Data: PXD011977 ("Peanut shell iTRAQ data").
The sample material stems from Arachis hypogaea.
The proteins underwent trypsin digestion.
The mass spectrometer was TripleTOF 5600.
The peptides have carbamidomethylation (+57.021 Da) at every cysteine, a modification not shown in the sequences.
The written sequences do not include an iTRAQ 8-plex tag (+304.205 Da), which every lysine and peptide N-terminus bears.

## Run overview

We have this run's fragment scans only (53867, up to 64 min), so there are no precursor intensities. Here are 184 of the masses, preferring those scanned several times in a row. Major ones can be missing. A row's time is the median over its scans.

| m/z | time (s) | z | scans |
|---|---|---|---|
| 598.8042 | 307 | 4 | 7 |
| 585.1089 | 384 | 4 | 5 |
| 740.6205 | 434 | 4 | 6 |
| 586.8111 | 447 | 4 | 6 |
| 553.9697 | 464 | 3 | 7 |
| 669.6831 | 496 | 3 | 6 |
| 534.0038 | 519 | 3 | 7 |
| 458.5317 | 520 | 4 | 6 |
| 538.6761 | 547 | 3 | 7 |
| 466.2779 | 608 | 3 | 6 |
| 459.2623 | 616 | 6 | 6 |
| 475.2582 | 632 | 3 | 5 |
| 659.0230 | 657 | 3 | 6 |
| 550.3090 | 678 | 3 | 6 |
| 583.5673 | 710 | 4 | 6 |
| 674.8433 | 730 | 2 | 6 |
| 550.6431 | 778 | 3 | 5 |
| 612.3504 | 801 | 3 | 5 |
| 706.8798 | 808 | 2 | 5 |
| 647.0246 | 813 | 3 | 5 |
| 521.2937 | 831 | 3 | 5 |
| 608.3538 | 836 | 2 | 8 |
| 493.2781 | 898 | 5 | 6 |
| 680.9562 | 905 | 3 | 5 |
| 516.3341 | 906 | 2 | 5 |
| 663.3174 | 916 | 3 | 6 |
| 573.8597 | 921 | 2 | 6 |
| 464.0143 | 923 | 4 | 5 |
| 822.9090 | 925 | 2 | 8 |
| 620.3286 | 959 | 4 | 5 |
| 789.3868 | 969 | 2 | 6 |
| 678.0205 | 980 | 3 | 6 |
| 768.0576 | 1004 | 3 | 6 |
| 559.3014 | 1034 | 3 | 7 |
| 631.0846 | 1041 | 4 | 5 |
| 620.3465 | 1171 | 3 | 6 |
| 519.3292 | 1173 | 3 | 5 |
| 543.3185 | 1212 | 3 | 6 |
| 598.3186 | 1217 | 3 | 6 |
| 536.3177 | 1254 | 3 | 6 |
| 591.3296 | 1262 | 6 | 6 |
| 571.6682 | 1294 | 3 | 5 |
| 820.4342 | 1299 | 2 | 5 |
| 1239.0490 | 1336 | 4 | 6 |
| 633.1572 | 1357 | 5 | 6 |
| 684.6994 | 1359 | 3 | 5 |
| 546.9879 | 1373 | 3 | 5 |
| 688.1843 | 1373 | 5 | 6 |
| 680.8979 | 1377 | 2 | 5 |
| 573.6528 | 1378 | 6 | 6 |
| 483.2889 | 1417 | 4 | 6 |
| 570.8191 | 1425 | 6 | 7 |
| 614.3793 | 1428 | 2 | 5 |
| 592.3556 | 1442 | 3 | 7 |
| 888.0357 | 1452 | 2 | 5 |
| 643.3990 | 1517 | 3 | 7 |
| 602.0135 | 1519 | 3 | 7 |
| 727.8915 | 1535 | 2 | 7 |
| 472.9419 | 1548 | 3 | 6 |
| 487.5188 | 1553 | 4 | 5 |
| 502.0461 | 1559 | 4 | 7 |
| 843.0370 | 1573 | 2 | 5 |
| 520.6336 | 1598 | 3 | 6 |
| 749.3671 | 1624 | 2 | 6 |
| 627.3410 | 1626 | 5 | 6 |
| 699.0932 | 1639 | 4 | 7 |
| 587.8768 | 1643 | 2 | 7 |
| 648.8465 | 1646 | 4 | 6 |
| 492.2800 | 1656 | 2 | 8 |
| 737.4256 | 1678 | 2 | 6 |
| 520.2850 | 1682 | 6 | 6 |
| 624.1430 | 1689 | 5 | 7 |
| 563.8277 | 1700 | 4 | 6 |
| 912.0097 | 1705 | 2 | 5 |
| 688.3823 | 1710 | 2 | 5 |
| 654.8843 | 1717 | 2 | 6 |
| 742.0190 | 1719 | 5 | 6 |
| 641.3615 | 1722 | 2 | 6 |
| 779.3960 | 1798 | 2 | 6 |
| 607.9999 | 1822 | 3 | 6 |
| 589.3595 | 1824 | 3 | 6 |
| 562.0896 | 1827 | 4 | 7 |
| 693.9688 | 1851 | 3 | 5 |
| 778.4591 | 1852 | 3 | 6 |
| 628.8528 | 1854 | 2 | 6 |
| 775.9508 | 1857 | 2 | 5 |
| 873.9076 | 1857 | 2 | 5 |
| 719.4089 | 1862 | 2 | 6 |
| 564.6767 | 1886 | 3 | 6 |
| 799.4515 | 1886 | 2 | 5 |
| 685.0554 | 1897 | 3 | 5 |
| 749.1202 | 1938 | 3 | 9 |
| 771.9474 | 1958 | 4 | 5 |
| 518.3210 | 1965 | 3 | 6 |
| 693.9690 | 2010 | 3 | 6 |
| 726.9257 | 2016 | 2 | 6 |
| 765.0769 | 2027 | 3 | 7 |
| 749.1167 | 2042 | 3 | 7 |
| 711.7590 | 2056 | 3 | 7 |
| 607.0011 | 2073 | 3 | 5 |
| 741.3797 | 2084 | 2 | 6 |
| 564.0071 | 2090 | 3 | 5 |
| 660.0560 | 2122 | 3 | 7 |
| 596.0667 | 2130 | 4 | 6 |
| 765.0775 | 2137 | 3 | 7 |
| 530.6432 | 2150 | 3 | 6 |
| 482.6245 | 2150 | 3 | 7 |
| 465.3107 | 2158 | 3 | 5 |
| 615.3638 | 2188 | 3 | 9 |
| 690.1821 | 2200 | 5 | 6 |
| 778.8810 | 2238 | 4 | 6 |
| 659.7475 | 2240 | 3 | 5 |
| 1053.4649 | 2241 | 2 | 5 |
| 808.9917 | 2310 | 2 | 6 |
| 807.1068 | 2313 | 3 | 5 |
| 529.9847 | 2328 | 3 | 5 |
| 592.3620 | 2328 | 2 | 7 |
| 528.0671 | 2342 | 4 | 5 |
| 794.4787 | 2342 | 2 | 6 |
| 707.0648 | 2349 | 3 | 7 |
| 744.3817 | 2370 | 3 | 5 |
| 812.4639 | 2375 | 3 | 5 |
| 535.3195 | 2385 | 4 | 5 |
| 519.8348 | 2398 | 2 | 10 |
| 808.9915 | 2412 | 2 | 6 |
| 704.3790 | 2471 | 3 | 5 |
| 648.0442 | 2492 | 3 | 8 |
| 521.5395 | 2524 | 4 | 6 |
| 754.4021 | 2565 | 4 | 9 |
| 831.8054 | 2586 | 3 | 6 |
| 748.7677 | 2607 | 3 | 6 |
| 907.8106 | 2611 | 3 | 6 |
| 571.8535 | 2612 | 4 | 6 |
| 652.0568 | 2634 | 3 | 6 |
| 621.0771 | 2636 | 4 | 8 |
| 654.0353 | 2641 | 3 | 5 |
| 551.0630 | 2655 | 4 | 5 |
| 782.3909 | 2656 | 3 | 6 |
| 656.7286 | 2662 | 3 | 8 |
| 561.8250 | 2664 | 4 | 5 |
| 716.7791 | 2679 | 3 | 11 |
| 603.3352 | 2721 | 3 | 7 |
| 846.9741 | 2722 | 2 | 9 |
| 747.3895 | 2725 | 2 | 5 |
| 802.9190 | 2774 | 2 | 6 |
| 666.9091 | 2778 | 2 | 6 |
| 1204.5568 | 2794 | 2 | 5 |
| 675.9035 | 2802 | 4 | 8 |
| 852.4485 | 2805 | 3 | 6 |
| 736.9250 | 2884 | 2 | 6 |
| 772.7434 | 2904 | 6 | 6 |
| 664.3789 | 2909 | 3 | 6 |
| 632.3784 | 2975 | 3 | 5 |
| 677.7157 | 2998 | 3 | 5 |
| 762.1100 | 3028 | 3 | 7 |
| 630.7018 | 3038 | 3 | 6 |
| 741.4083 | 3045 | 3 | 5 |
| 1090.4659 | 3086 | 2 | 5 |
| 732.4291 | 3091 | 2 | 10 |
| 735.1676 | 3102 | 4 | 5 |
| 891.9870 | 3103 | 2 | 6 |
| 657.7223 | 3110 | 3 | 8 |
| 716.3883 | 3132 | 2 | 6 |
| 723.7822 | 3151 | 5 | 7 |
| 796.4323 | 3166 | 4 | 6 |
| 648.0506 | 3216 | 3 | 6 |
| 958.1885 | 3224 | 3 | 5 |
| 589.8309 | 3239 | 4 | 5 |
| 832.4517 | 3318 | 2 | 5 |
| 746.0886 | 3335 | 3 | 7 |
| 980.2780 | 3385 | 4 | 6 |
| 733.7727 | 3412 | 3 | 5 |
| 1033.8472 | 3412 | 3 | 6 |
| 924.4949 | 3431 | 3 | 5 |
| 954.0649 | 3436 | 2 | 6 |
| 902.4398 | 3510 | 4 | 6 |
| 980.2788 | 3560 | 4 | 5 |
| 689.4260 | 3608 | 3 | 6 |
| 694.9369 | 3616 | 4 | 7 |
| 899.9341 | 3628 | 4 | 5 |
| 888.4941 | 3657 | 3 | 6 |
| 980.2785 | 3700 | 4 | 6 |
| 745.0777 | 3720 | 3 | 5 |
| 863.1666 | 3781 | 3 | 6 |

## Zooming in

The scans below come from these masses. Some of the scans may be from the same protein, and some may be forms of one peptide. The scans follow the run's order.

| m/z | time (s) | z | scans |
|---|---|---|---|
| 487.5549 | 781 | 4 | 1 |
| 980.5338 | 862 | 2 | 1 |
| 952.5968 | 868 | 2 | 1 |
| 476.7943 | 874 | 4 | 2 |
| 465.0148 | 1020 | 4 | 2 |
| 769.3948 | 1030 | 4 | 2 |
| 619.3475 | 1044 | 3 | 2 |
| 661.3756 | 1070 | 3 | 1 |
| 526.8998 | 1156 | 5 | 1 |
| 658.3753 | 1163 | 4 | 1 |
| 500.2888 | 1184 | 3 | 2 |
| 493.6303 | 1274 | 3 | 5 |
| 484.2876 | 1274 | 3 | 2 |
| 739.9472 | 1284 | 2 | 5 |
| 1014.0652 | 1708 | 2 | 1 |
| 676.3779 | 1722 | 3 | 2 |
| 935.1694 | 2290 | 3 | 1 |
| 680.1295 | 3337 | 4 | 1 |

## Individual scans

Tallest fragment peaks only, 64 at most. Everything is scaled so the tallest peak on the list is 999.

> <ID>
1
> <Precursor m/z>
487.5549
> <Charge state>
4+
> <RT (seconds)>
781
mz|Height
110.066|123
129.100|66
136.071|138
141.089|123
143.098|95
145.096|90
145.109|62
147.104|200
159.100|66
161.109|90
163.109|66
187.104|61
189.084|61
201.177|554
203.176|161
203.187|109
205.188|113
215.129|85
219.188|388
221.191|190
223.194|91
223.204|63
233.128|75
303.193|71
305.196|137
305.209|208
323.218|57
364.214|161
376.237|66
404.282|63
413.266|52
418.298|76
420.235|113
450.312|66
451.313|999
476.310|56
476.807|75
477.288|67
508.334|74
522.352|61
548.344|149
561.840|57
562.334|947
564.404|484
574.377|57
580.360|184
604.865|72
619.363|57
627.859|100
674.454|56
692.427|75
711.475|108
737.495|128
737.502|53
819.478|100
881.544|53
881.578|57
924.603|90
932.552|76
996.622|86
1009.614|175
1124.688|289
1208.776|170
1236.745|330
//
Top hit: KSGAGNIFIK (99%)
From: Polyadenylate-binding protein (Ahy_B10g103251, A0A444X3D0)
Ion assignments:
451.313 y1
564.404 y2
711.475 y3
737.502 b1
881.578 b3
476.807 b4 2+
1009.614 b5
562.334 b6 2+
1236.745 b7
692.427 b8 2+

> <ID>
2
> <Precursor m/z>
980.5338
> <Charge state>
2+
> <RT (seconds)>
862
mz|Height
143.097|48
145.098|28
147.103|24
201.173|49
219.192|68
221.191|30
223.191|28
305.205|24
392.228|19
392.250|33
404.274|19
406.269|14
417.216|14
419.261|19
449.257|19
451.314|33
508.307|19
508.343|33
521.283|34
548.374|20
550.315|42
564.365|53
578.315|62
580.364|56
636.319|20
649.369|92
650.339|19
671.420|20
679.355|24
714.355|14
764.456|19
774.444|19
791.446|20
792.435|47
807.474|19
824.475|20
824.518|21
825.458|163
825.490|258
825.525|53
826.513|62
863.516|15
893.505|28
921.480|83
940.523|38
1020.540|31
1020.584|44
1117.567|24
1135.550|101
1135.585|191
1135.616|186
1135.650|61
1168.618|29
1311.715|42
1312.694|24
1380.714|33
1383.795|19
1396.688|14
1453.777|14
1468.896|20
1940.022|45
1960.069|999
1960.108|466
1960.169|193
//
Top hit: SGETLEVDPGYGK (99%)
From: C2H2-type domain-containing protein (Ahy_A06g027933, A0A445CQ48)
Ion assignments:
451.314 y1
508.343 y2
825.490 y5
940.523 y6
1168.618 y8
392.250 b1
578.315 b3
679.355 b4
792.435 b5
921.480 b6
1020.540 b7
1135.585 b8
774.444 b5-H2O
1117.567 b8-H2O
550.315 a3

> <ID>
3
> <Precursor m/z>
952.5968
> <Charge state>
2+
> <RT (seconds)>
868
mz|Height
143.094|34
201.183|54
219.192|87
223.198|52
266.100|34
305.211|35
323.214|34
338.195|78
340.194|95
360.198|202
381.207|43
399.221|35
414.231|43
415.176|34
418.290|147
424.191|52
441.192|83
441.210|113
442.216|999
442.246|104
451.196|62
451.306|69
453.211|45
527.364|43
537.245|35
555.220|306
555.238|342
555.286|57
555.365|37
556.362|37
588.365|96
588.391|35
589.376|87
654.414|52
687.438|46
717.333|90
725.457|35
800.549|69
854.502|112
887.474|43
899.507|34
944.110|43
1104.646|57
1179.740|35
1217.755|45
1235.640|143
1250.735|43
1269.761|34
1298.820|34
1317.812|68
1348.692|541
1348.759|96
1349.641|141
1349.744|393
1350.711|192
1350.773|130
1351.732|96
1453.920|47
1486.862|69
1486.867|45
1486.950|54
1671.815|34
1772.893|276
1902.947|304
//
Top hit: IHVAELHLVHK (90%)
From: Alpha-carbonic anhydrase domain-containing protein (Ahy_A02g005624, A0A445E7P8)
Ion assignments:
451.306 y1
588.365 y2
687.438 y3
1250.735 y8
1486.867 y10
418.290 b1
555.365 b2
654.414 b3
725.457 b4
854.502 b5
1104.646 b7
527.364 a2
305.211 cleaved tag

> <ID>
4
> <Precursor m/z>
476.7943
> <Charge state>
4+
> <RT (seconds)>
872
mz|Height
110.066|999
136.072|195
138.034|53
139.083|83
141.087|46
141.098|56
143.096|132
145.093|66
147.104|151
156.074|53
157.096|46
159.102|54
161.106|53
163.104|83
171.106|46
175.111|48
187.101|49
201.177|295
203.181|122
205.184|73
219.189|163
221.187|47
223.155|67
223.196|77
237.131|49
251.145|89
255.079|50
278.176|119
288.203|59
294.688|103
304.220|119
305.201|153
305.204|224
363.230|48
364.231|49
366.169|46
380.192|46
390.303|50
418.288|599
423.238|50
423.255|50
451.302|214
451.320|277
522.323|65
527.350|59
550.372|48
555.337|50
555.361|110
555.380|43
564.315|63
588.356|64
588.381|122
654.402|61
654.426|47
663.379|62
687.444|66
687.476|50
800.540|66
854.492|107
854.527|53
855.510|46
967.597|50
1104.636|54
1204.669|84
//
The same neutral mass as scan 3, in a different charge state and at about the same time. Recurring here: that scan's b2, b3, b5, b7 and y3.
Top hit: IHVAELHLVHK (99%)
From: Alpha-carbonic anhydrase domain-containing protein (Ahy_A02g005624, A0A445E7P8)
Ion assignments:
451.320 y1
588.381 y2
294.688 y2 2+
687.444 y3
800.540 y4
555.361 b2
654.426 b3
363.230 b4 2+
854.492 b5
967.597 b6
1104.636 b7
390.303 a1

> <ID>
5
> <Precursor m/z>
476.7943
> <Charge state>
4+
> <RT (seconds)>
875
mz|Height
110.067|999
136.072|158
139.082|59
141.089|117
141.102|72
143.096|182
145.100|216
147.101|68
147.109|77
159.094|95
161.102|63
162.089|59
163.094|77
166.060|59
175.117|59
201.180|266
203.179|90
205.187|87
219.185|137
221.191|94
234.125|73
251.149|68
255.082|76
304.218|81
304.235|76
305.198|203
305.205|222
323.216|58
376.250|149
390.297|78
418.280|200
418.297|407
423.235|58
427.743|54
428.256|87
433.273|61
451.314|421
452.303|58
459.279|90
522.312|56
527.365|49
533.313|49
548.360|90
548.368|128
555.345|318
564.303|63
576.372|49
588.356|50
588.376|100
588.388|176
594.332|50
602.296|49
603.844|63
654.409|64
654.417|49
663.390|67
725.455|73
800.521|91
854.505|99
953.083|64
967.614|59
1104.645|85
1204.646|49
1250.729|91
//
Same precursor as scan 4 and at about the same time. Shared peaks include that scan's b3, b5, b7, y1, y2 and y4.
Top hit: IHVAELHLVHK (99%)
From: Alpha-carbonic anhydrase domain-containing protein (Ahy_A02g005624, A0A445E7P8)
Ion assignments:
451.314 y1
588.376 y2
800.521 y4
1250.729 y8
418.297 b1
555.345 b2
654.417 b3
725.455 b4
854.505 b5
1104.645 b7
390.297 a1
527.365 a2
110.067 H immonium

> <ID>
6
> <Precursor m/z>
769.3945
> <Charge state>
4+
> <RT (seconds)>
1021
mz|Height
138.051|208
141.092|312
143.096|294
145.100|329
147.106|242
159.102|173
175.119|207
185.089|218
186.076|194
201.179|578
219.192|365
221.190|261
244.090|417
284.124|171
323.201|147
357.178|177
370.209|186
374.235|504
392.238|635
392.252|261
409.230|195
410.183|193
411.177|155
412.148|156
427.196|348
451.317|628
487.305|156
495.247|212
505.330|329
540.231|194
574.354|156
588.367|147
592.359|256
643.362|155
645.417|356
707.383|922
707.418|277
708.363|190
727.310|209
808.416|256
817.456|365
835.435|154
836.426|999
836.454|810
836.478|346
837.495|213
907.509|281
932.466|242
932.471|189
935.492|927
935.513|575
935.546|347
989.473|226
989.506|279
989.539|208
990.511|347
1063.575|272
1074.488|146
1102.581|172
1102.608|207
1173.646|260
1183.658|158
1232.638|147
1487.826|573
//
Top hit: SISDEVPSNQGGADQLAIGNGN[+0.9840]GHK (80%); SISDEVPSNQGGADQLAIGN[+0.9840]GNGHK (5%)
The doubt is over which residue is modified.
From: La protein (Ahy_B10g104983, A0A444X700)
Ion assignments, taking the likeliest candidate:
451.317 y1
588.367 y2
323.201 y3 2+
817.456 y5
409.230 y5 2+
643.362 y10 2+
392.238 b1
505.330 b2
592.359 b3
707.383 b4
836.426 b5
935.492 b6
574.354 b3-H2O
244.090 internal GAD
357.178 internal DQL

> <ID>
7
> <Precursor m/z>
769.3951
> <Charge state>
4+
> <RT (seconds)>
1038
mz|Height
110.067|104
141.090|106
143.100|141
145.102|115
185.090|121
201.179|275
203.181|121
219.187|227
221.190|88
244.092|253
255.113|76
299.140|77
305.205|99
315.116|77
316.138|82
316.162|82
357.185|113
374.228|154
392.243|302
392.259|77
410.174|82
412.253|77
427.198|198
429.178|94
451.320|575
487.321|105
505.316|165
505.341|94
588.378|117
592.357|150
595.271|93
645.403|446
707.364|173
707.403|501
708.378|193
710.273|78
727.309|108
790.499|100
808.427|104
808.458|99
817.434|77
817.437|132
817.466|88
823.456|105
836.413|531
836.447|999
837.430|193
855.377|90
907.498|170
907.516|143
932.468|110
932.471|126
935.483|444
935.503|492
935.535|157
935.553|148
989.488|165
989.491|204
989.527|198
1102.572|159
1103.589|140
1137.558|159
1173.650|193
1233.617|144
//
Top hit: SISDEVPSNQGGADQLAIGNGN[+0.9840]GHK (80%)
From: La protein (Ahy_B10g104983, A0A444X700), if the peptide is right
Ion assignments:
451.320 y1
588.378 y2
645.403 y3
817.437 y5
707.403 y11 2+
392.243 b1
592.357 b3
836.447 b5
935.503 b6
1233.617 b9
487.321 b2-H2O
244.092 internal GAD
427.198 internal PSNQ

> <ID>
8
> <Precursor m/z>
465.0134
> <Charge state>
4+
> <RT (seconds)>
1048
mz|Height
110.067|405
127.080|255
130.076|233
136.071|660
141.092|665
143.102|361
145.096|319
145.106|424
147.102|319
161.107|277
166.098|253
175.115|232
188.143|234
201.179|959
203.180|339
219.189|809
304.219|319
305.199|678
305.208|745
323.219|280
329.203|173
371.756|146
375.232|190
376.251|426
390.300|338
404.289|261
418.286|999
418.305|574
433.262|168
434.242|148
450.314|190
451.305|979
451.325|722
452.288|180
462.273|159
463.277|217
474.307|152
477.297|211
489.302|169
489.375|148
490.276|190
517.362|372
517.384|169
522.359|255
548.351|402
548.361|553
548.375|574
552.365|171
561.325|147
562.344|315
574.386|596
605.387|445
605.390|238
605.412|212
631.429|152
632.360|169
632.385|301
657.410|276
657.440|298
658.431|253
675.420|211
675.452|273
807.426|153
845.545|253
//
Top hit: AGGAYTLNTASAVTVR picked at isotope +1 (65%); AGGAYTLN[+0.9840]TASAVTVR (5%)
The extra dalton could be deamidation or an isotope peak.
From: 60S ribosomal protein L37a (Ahy_B09g095323, A0A444XEA3), if the peptide is right
Ion assignments, taking the likeliest candidate:
175.115 y1
375.232 y3
474.307 y4
632.360 y6
376.251 b1
433.262 b2
561.325 b4
807.426 b6-H2O
305.208 cleaved tag

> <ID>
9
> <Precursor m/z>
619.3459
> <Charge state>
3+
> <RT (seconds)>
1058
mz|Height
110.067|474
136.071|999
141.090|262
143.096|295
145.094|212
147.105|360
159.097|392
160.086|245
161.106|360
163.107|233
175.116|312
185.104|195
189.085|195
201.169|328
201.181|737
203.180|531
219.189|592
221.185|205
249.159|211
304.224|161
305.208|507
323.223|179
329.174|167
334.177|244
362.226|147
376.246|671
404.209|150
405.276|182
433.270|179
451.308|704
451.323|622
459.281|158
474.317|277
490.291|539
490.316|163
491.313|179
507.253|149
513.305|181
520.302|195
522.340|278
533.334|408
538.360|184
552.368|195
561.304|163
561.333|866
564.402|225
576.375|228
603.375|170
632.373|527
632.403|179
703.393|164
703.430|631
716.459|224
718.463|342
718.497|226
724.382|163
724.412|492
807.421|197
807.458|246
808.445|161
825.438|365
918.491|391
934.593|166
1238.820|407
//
Top hit: AGGAYTLNTASAVTVR (99%)
From: 60S ribosomal protein L37a (Ahy_B09g095323, A0A444XEA3)
Ion assignments:
175.116 y1
632.373 y6
918.491 y9
376.246 b1
433.270 b2
490.291 b3
561.333 b4
724.382 b5
825.438 b6
807.421 b6-H2O
405.276 a2
533.334 a4

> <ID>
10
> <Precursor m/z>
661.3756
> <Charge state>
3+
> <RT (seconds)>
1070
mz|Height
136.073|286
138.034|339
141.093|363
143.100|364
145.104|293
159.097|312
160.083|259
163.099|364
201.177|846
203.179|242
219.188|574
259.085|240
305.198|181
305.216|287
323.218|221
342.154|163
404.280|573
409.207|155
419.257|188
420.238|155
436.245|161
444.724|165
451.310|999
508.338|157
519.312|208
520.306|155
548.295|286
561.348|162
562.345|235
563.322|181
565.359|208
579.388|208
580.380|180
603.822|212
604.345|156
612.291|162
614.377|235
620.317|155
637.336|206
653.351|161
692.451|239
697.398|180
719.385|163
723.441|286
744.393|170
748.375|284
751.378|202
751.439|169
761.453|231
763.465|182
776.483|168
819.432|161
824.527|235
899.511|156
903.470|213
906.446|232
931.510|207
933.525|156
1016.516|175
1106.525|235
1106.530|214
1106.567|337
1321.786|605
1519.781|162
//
Top hit: DAEQSAAELAIQK (99%)
From: Histidinol dehydrogenase, chloroplastic (Ahy_A03g010450, A0A445DMC3)
Ion assignments:
692.451 y3
420.238 b1
620.317 b3
748.375 b4
906.446 b6
1106.525 b8
562.345 y2-NH3

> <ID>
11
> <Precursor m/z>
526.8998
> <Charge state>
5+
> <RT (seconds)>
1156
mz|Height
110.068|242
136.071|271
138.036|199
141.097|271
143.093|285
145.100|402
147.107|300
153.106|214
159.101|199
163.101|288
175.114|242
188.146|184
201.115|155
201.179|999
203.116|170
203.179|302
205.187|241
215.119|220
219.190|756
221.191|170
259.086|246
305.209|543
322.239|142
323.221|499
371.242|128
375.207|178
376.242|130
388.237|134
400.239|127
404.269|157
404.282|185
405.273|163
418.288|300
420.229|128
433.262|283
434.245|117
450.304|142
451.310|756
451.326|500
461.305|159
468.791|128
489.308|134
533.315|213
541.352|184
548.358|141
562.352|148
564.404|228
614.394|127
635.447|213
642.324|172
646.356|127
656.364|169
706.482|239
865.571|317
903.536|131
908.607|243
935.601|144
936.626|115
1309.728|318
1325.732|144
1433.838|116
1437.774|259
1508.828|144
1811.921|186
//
Top hit: QKAEEDQASSEIAALK (99%)
From: GB1/RHD3-type G domain-containing protein (Ahy_A03g011504, A0A445DQX3)
Ion assignments:
451.326 y1
564.404 y2
635.447 y3
706.482 y4
865.571 b2
936.626 b3
1309.728 b6
1437.774 b7
1508.828 b8
1811.921 b11
646.356 b6-H2O 2+
405.273 a1
908.607 a3

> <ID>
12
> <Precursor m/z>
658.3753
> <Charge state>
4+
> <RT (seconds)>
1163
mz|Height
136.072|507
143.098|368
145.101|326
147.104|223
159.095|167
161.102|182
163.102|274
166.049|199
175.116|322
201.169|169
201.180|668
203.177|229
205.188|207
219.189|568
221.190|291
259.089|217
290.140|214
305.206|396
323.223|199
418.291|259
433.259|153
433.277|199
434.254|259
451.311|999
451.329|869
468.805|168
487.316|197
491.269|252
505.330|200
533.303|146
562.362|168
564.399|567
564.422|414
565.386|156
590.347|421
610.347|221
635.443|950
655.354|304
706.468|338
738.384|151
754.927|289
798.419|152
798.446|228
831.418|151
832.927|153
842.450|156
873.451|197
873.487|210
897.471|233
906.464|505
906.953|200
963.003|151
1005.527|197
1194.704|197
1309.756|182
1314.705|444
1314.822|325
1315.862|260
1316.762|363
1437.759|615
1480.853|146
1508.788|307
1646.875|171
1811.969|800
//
Same neutral mass as scan 11, in a different charge state and at about the same time. Recurring here: that scan's b7, y2, y3 and y4.
Top hit: QKAEEDQASSEIAALK (99%)
From: GB1/RHD3-type G domain-containing protein (Ahy_A03g011504, A0A445DQX3)
Ion assignments:
451.311 y1
564.399 y2
635.443 y3
706.468 y4
433.277 b1
468.805 b3 2+
1194.704 b5
655.354 b6 2+
1437.759 b7
1508.788 b8
754.927 b8 2+
798.419 b9 2+
906.464 b11 2+
963.003 b12 2+
832.927 b10-H2O 2+
897.471 b11-H2O 2+

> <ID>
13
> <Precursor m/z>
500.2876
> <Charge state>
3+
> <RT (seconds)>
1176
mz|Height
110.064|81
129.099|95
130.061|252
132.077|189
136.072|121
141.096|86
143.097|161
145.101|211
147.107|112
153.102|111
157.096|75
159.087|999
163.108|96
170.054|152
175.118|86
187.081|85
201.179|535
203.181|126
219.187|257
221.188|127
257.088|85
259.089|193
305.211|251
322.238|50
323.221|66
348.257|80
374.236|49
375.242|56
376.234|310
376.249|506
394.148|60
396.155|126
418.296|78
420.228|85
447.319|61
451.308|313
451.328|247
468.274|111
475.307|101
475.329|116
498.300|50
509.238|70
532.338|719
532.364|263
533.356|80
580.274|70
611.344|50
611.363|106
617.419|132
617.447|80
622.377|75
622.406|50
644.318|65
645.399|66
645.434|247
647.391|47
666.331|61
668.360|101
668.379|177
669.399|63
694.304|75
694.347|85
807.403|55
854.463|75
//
Top hit: AVGIWGCK (90%)
From: 60S ribosomal protein L37a (Ahy_B09g095323, A0A444XEA3)
Ion assignments:
611.344 y2
668.379 y3
854.463 y4
376.249 b1
532.338 b3
645.434 b4
348.257 a1
447.319 a2

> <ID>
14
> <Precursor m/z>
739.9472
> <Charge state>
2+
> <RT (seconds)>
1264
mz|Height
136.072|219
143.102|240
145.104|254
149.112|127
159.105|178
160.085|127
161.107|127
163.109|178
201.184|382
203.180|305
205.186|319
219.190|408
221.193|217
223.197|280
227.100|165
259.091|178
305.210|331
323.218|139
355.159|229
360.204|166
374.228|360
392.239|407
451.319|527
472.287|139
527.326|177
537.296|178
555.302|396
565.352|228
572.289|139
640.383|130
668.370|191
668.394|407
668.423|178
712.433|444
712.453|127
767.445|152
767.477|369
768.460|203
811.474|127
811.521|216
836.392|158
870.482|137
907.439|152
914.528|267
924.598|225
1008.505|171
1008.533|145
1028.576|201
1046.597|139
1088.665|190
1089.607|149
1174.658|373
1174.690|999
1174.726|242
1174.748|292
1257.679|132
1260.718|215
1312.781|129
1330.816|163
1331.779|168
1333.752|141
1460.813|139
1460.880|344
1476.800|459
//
Top hit: SYIVFNK (95%)
From: Alpha-carbonic anhydrase domain-containing protein (Ahy_A02g005624, A0A445E7P8)
Ion assignments:
451.319 y1
565.352 y2
712.433 y3
924.598 y5
392.239 b1
555.302 b2
668.394 b3
914.528 b5
1028.576 b6
537.296 b2-H2O

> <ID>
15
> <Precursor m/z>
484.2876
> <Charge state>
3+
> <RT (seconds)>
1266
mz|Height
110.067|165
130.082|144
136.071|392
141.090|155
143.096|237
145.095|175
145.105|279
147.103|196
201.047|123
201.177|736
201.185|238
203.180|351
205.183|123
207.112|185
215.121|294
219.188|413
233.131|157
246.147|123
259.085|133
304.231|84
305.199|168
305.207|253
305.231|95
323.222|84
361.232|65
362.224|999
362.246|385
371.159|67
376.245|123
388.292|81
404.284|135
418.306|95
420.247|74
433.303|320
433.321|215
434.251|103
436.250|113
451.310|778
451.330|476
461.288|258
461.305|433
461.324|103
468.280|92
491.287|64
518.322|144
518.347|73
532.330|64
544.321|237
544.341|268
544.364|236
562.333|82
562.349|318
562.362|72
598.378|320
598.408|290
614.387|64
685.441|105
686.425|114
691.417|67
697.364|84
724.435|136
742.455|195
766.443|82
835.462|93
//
Top hit: GVTFGSFK (98%)
From: J domain-containing protein (Ahy_A06g027564, A0A445CP23)
Ion assignments:
451.310 y1
598.378 y2
461.305 b2
562.349 b3
766.443 b5
724.435 y4-H2O
436.250 y5-H2O 2+
544.341 b3-H2O
691.417 b4-H2O
835.462 b6-H2O
433.303 a2

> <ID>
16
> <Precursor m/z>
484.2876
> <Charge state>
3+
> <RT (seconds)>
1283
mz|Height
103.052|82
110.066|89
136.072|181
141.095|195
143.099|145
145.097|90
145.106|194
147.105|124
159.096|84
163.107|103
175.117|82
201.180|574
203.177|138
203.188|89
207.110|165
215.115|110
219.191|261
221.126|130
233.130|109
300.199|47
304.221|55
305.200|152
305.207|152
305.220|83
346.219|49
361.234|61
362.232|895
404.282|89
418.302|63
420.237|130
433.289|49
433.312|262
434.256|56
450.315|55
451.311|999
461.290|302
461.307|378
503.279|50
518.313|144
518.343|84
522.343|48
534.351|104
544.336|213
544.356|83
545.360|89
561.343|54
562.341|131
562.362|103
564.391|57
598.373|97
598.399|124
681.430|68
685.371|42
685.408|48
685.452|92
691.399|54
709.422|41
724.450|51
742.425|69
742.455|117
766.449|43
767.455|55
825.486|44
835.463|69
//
Same precursor as scan 15 and at about the same time. Shared peaks include scan 15's b2, b3, b5, y1 and y2.
Top hit: GVTFGSFK (98%)
From: J domain-containing protein (Ahy_A06g027564, A0A445CP23)
Ion assignments:
451.311 y1
598.373 y2
685.408 y3
742.425 y4
362.232 b1
461.307 b2
562.341 b3
709.422 b4
766.449 b5
544.336 b3-H2O
691.399 b4-H2O
835.463 b6-H2O
433.312 a2
534.351 a3
305.207 cleaved tag

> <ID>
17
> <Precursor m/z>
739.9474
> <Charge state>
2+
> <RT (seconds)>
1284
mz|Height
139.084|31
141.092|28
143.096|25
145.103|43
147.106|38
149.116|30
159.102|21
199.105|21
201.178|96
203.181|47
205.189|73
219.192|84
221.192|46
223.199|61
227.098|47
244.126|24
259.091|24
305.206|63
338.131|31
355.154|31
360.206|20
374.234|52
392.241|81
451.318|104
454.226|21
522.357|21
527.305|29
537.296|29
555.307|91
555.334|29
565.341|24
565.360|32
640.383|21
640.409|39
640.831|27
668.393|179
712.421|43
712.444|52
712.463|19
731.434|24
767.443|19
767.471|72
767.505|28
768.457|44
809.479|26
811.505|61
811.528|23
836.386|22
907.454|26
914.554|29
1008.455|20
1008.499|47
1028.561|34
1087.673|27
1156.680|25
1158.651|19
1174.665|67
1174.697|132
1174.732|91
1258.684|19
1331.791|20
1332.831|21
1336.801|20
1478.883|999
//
Same precursor as scan 14 and at about the same time. Recurring here: that scan's b1, b2, b3, b6, y1, y2 and y3.
Top hit: SYIVFNK (99%)
From: Alpha-carbonic anhydrase domain-containing protein (Ahy_A02g005624, A0A445E7P8)
Ion assignments:
451.318 y1
565.360 y2
712.421 y3
811.505 y4
392.241 b1
555.307 b2
668.393 b3
767.471 b4
1028.561 b6
537.296 b2-H2O
527.305 a2
640.409 a3
731.434 p-NH3 2+
1478.883 p

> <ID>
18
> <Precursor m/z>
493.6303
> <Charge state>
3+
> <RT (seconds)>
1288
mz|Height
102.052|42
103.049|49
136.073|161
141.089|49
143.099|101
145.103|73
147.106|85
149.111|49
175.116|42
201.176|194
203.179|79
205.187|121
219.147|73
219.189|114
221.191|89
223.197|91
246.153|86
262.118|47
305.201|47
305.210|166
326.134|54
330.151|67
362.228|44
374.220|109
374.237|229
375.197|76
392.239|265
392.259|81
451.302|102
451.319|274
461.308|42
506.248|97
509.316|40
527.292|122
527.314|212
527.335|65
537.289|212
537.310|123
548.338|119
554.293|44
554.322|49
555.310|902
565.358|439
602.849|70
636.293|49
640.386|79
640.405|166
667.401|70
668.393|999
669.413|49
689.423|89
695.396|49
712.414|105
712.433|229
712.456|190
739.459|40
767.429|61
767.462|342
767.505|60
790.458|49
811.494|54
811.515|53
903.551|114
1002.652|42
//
The same neutral mass as scan 14, at another charge and at about the same time. The peaks in common include scan 14's b1, b2, b3, y1, y2 and y3.
Top hit: SYIVFNK (99%)
From: Alpha-carbonic anhydrase domain-containing protein (Ahy_A02g005624, A0A445E7P8)
Ion assignments:
451.319 y1
565.358 y2
712.433 y3
811.494 y4
392.239 b1
555.310 b2
668.393 b3
767.462 b4
548.338 y2-NH3
695.396 y3-NH3
537.289 b2-H2O
527.314 a2
640.405 a3
262.118 internal FN
136.073 Y immonium

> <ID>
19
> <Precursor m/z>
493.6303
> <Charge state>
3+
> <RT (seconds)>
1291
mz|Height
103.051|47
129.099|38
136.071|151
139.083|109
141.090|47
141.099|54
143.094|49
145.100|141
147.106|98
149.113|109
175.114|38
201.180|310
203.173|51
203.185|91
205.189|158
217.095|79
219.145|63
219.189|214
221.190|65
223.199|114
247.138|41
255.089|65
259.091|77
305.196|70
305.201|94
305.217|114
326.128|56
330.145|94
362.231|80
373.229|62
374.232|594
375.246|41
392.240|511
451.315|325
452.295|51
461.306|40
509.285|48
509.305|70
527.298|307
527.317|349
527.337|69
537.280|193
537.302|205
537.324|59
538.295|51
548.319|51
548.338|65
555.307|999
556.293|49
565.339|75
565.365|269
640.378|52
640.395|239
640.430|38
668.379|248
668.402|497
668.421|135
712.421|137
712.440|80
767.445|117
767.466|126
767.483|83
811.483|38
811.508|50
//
Same precursor as scan 18 and at about the same time. Shared peaks include that scan's b1, b2, b3, b4, y1, y2, y3 and y4.
Top hit: SYIVFNK (99%)
From: Alpha-carbonic anhydrase domain-containing protein (Ahy_A02g005624, A0A445E7P8)
Ion assignments:
451.315 y1
565.365 y2
712.421 y3
811.508 y4
392.240 b1
555.307 b2
668.402 b3
767.466 b4
548.338 y2-NH3
537.302 b2-H2O
527.317 a2
640.395 a3

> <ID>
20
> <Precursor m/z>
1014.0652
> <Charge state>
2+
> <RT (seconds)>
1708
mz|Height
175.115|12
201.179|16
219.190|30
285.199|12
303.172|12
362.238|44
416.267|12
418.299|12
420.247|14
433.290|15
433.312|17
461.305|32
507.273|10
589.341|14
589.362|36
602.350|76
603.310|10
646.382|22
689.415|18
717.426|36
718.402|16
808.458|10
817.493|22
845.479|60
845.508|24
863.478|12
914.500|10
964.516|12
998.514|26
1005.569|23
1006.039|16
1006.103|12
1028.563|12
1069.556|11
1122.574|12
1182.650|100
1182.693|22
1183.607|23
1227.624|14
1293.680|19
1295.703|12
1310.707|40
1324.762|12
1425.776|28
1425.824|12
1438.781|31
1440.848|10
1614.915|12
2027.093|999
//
Top hit: GVQGAQPGPTLDWIQR (99%)
From: non-specific protein-tyrosine kinase (DS421_19g668730, A0A6B9VEA7)
Ion assignments:
303.172 y2
416.267 y3
602.350 y4
1028.563 y8
1182.650 y10
1310.707 y11
1438.781 y13
362.238 b1
461.305 b2
589.362 b3
646.382 b4
717.426 b5
845.479 b6
1425.776 b12
1293.680 y11-NH3
433.312 a2
817.493 a6

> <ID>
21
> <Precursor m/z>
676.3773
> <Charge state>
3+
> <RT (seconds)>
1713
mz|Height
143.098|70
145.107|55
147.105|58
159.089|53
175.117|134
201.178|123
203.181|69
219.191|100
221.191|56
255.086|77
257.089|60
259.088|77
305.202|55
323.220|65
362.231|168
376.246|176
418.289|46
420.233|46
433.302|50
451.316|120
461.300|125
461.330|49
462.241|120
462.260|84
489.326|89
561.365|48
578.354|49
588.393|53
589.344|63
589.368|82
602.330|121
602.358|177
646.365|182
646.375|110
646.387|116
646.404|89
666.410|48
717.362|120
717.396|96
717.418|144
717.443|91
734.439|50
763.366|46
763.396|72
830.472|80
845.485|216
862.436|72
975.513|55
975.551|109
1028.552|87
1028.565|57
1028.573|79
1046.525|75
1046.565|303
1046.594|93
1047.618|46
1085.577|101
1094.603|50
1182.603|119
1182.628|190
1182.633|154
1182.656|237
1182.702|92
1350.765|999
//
The same neutral mass as scan 20, in a different charge state and at about the same time. The peaks in common include that scan's b1, b2, b3, b4, b5, b6, y8 and y10.
Top hit: GVQGAQPGPTLDWIQR (99%)
From: non-specific protein-tyrosine kinase (DS421_19g668730, A0A6B9VEA7)
Ion assignments:
175.117 y1
602.330 y4
717.362 y5
1028.552 y8
1085.577 y9
1182.628 y10
362.231 b1
461.300 b2
589.368 b3
646.387 b4
717.418 b5
845.485 b6
433.302 a2
561.365 a3
159.089 W immonium

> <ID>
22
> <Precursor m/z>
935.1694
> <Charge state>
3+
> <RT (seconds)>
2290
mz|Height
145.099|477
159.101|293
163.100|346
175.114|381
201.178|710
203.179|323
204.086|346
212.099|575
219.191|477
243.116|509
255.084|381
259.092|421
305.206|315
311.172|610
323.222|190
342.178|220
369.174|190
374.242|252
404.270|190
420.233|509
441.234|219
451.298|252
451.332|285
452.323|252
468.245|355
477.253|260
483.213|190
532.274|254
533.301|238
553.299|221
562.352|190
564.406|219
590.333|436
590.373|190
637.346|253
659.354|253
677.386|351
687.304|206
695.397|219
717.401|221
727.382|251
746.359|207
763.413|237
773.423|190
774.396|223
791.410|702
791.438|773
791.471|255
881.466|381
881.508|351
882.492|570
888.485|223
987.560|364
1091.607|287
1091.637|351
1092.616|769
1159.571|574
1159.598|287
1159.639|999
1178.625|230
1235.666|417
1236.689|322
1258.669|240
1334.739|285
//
Top hit: DGLSNPVGDVPNVGSPLPGGGPPFPR (99%)
From: Transcriptional corepressor LEUNIG (Ahy_A06g030354, A0A445CW19)
Ion assignments:
727.382 y7
881.466 y9
441.234 y9 2+
1091.607 y11
1178.625 y12
1235.666 y13
1334.739 y14
773.423 y16 2+
420.233 b1
477.253 b2
677.386 b4
791.410 b5
888.485 b6
987.560 b7
1159.598 b9
1258.669 b10
659.354 b4-H2O
774.396 b5-NH3
562.352 a3
311.172 internal NPV

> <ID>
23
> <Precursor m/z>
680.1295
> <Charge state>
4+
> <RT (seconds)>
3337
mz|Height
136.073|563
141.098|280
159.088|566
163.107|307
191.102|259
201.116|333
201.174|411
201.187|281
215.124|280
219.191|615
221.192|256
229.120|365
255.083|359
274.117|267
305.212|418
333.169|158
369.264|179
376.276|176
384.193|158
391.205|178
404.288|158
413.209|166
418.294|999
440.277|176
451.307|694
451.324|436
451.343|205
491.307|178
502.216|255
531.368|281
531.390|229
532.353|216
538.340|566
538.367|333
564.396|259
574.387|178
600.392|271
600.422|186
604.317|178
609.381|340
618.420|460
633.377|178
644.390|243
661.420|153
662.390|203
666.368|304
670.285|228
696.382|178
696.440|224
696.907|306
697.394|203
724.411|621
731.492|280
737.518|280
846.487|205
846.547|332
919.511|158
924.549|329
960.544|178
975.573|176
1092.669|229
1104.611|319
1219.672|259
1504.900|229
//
Top hit: LISIDEENLYLWSLDASK (99%)
From: EIPR1-like beta-propeller domain-containing protein (Ahy_A01g002730, A0A445ERI0)
Ion assignments:
451.324 y1
538.340 y2
609.381 y3
724.411 y4
924.549 y6
418.294 b1
531.390 b2
618.420 b3
731.492 b4
975.573 b6
1104.611 b7
600.392 b3-H2O
136.073 Y immonium
305.212 cleaved tag

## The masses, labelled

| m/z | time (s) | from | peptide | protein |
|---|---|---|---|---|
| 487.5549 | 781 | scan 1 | KSGAGNIFIK | Polyadenylate-binding protein (A0A444X3D0) |
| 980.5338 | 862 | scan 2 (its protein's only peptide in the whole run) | SGETLEVDPGYGK | C2H2-type domain-containing protein (A0A445CQ48) (rests on one peptide) |
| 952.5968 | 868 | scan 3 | IHVAELHLVHK | Alpha-carbonic anhydrase domain-containing protein (A0A445E7P8) |
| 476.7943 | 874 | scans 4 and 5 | IHVAELHLVHK | Alpha-carbonic anhydrase domain-containing protein (A0A445E7P8) |
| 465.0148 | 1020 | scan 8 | AGGAYTLNTASAVTVR picked at isotope +1 (uncertain) | 60S ribosomal protein L37a (A0A444XEA3), if the peptide is right |
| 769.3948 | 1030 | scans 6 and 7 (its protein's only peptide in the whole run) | SISDEVPSNQGGADQLAIGNGN[+0.9840]GHK (uncertain) | La protein (A0A444X700), if the peptide is right (rests on one peptide) |
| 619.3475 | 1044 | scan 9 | AGGAYTLNTASAVTVR | 60S ribosomal protein L37a (A0A444XEA3) |
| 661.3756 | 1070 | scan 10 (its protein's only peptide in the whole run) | DAEQSAAELAIQK | Histidinol dehydrogenase, chloroplastic (A0A445DMC3) (rests on one peptide) |
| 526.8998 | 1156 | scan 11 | QKAEEDQASSEIAALK | GB1/RHD3-type G domain-containing protein (A0A445DQX3) |
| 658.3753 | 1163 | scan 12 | QKAEEDQASSEIAALK | GB1/RHD3-type G domain-containing protein (A0A445DQX3) |
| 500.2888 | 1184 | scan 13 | AVGIWGCK | 60S ribosomal protein L37a (A0A444XEA3) |
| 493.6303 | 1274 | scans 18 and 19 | SYIVFNK | Alpha-carbonic anhydrase domain-containing protein (A0A445E7P8) |
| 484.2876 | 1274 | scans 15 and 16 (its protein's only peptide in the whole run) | GVTFGSFK | J domain-containing protein (A0A445CP23) (rests on one peptide) |
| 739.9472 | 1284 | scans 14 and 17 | SYIVFNK | Alpha-carbonic anhydrase domain-containing protein (A0A445E7P8) |
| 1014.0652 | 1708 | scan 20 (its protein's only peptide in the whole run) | GVQGAQPGPTLDWIQR | non-specific protein-tyrosine kinase (A0A6B9VEA7) (rests on one peptide) |
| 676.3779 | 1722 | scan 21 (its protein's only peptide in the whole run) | GVQGAQPGPTLDWIQR | non-specific protein-tyrosine kinase (A0A6B9VEA7) (rests on one peptide) |
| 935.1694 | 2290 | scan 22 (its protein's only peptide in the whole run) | DGLSNPVGDVPNVGSPLPGGGPPFPR | Transcriptional corepressor LEUNIG (A0A445CW19) (rests on one peptide) |
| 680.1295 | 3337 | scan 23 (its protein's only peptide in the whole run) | LISIDEENLYLWSLDASK | EIPR1-like beta-propeller domain-containing protein (A0A445ERI0) (rests on one peptide) |

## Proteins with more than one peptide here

- Scans 3, 4, 5, 14, 17, 18 and 19: 2 peptides of Alpha-carbonic anhydrase domain-containing protein (Ahy_A02g005624, A0A445E7P8). These scans cover residues 68-74 and 134-144 of its 270 residues.
- Scans 9 and 13: 2 peptides of 60S ribosomal protein L37a (Ahy_B09g095323, A0A444XEA3). These scans cover residues 253-260 and 267-282 of its 294 residues. Scan 8 may belong here too.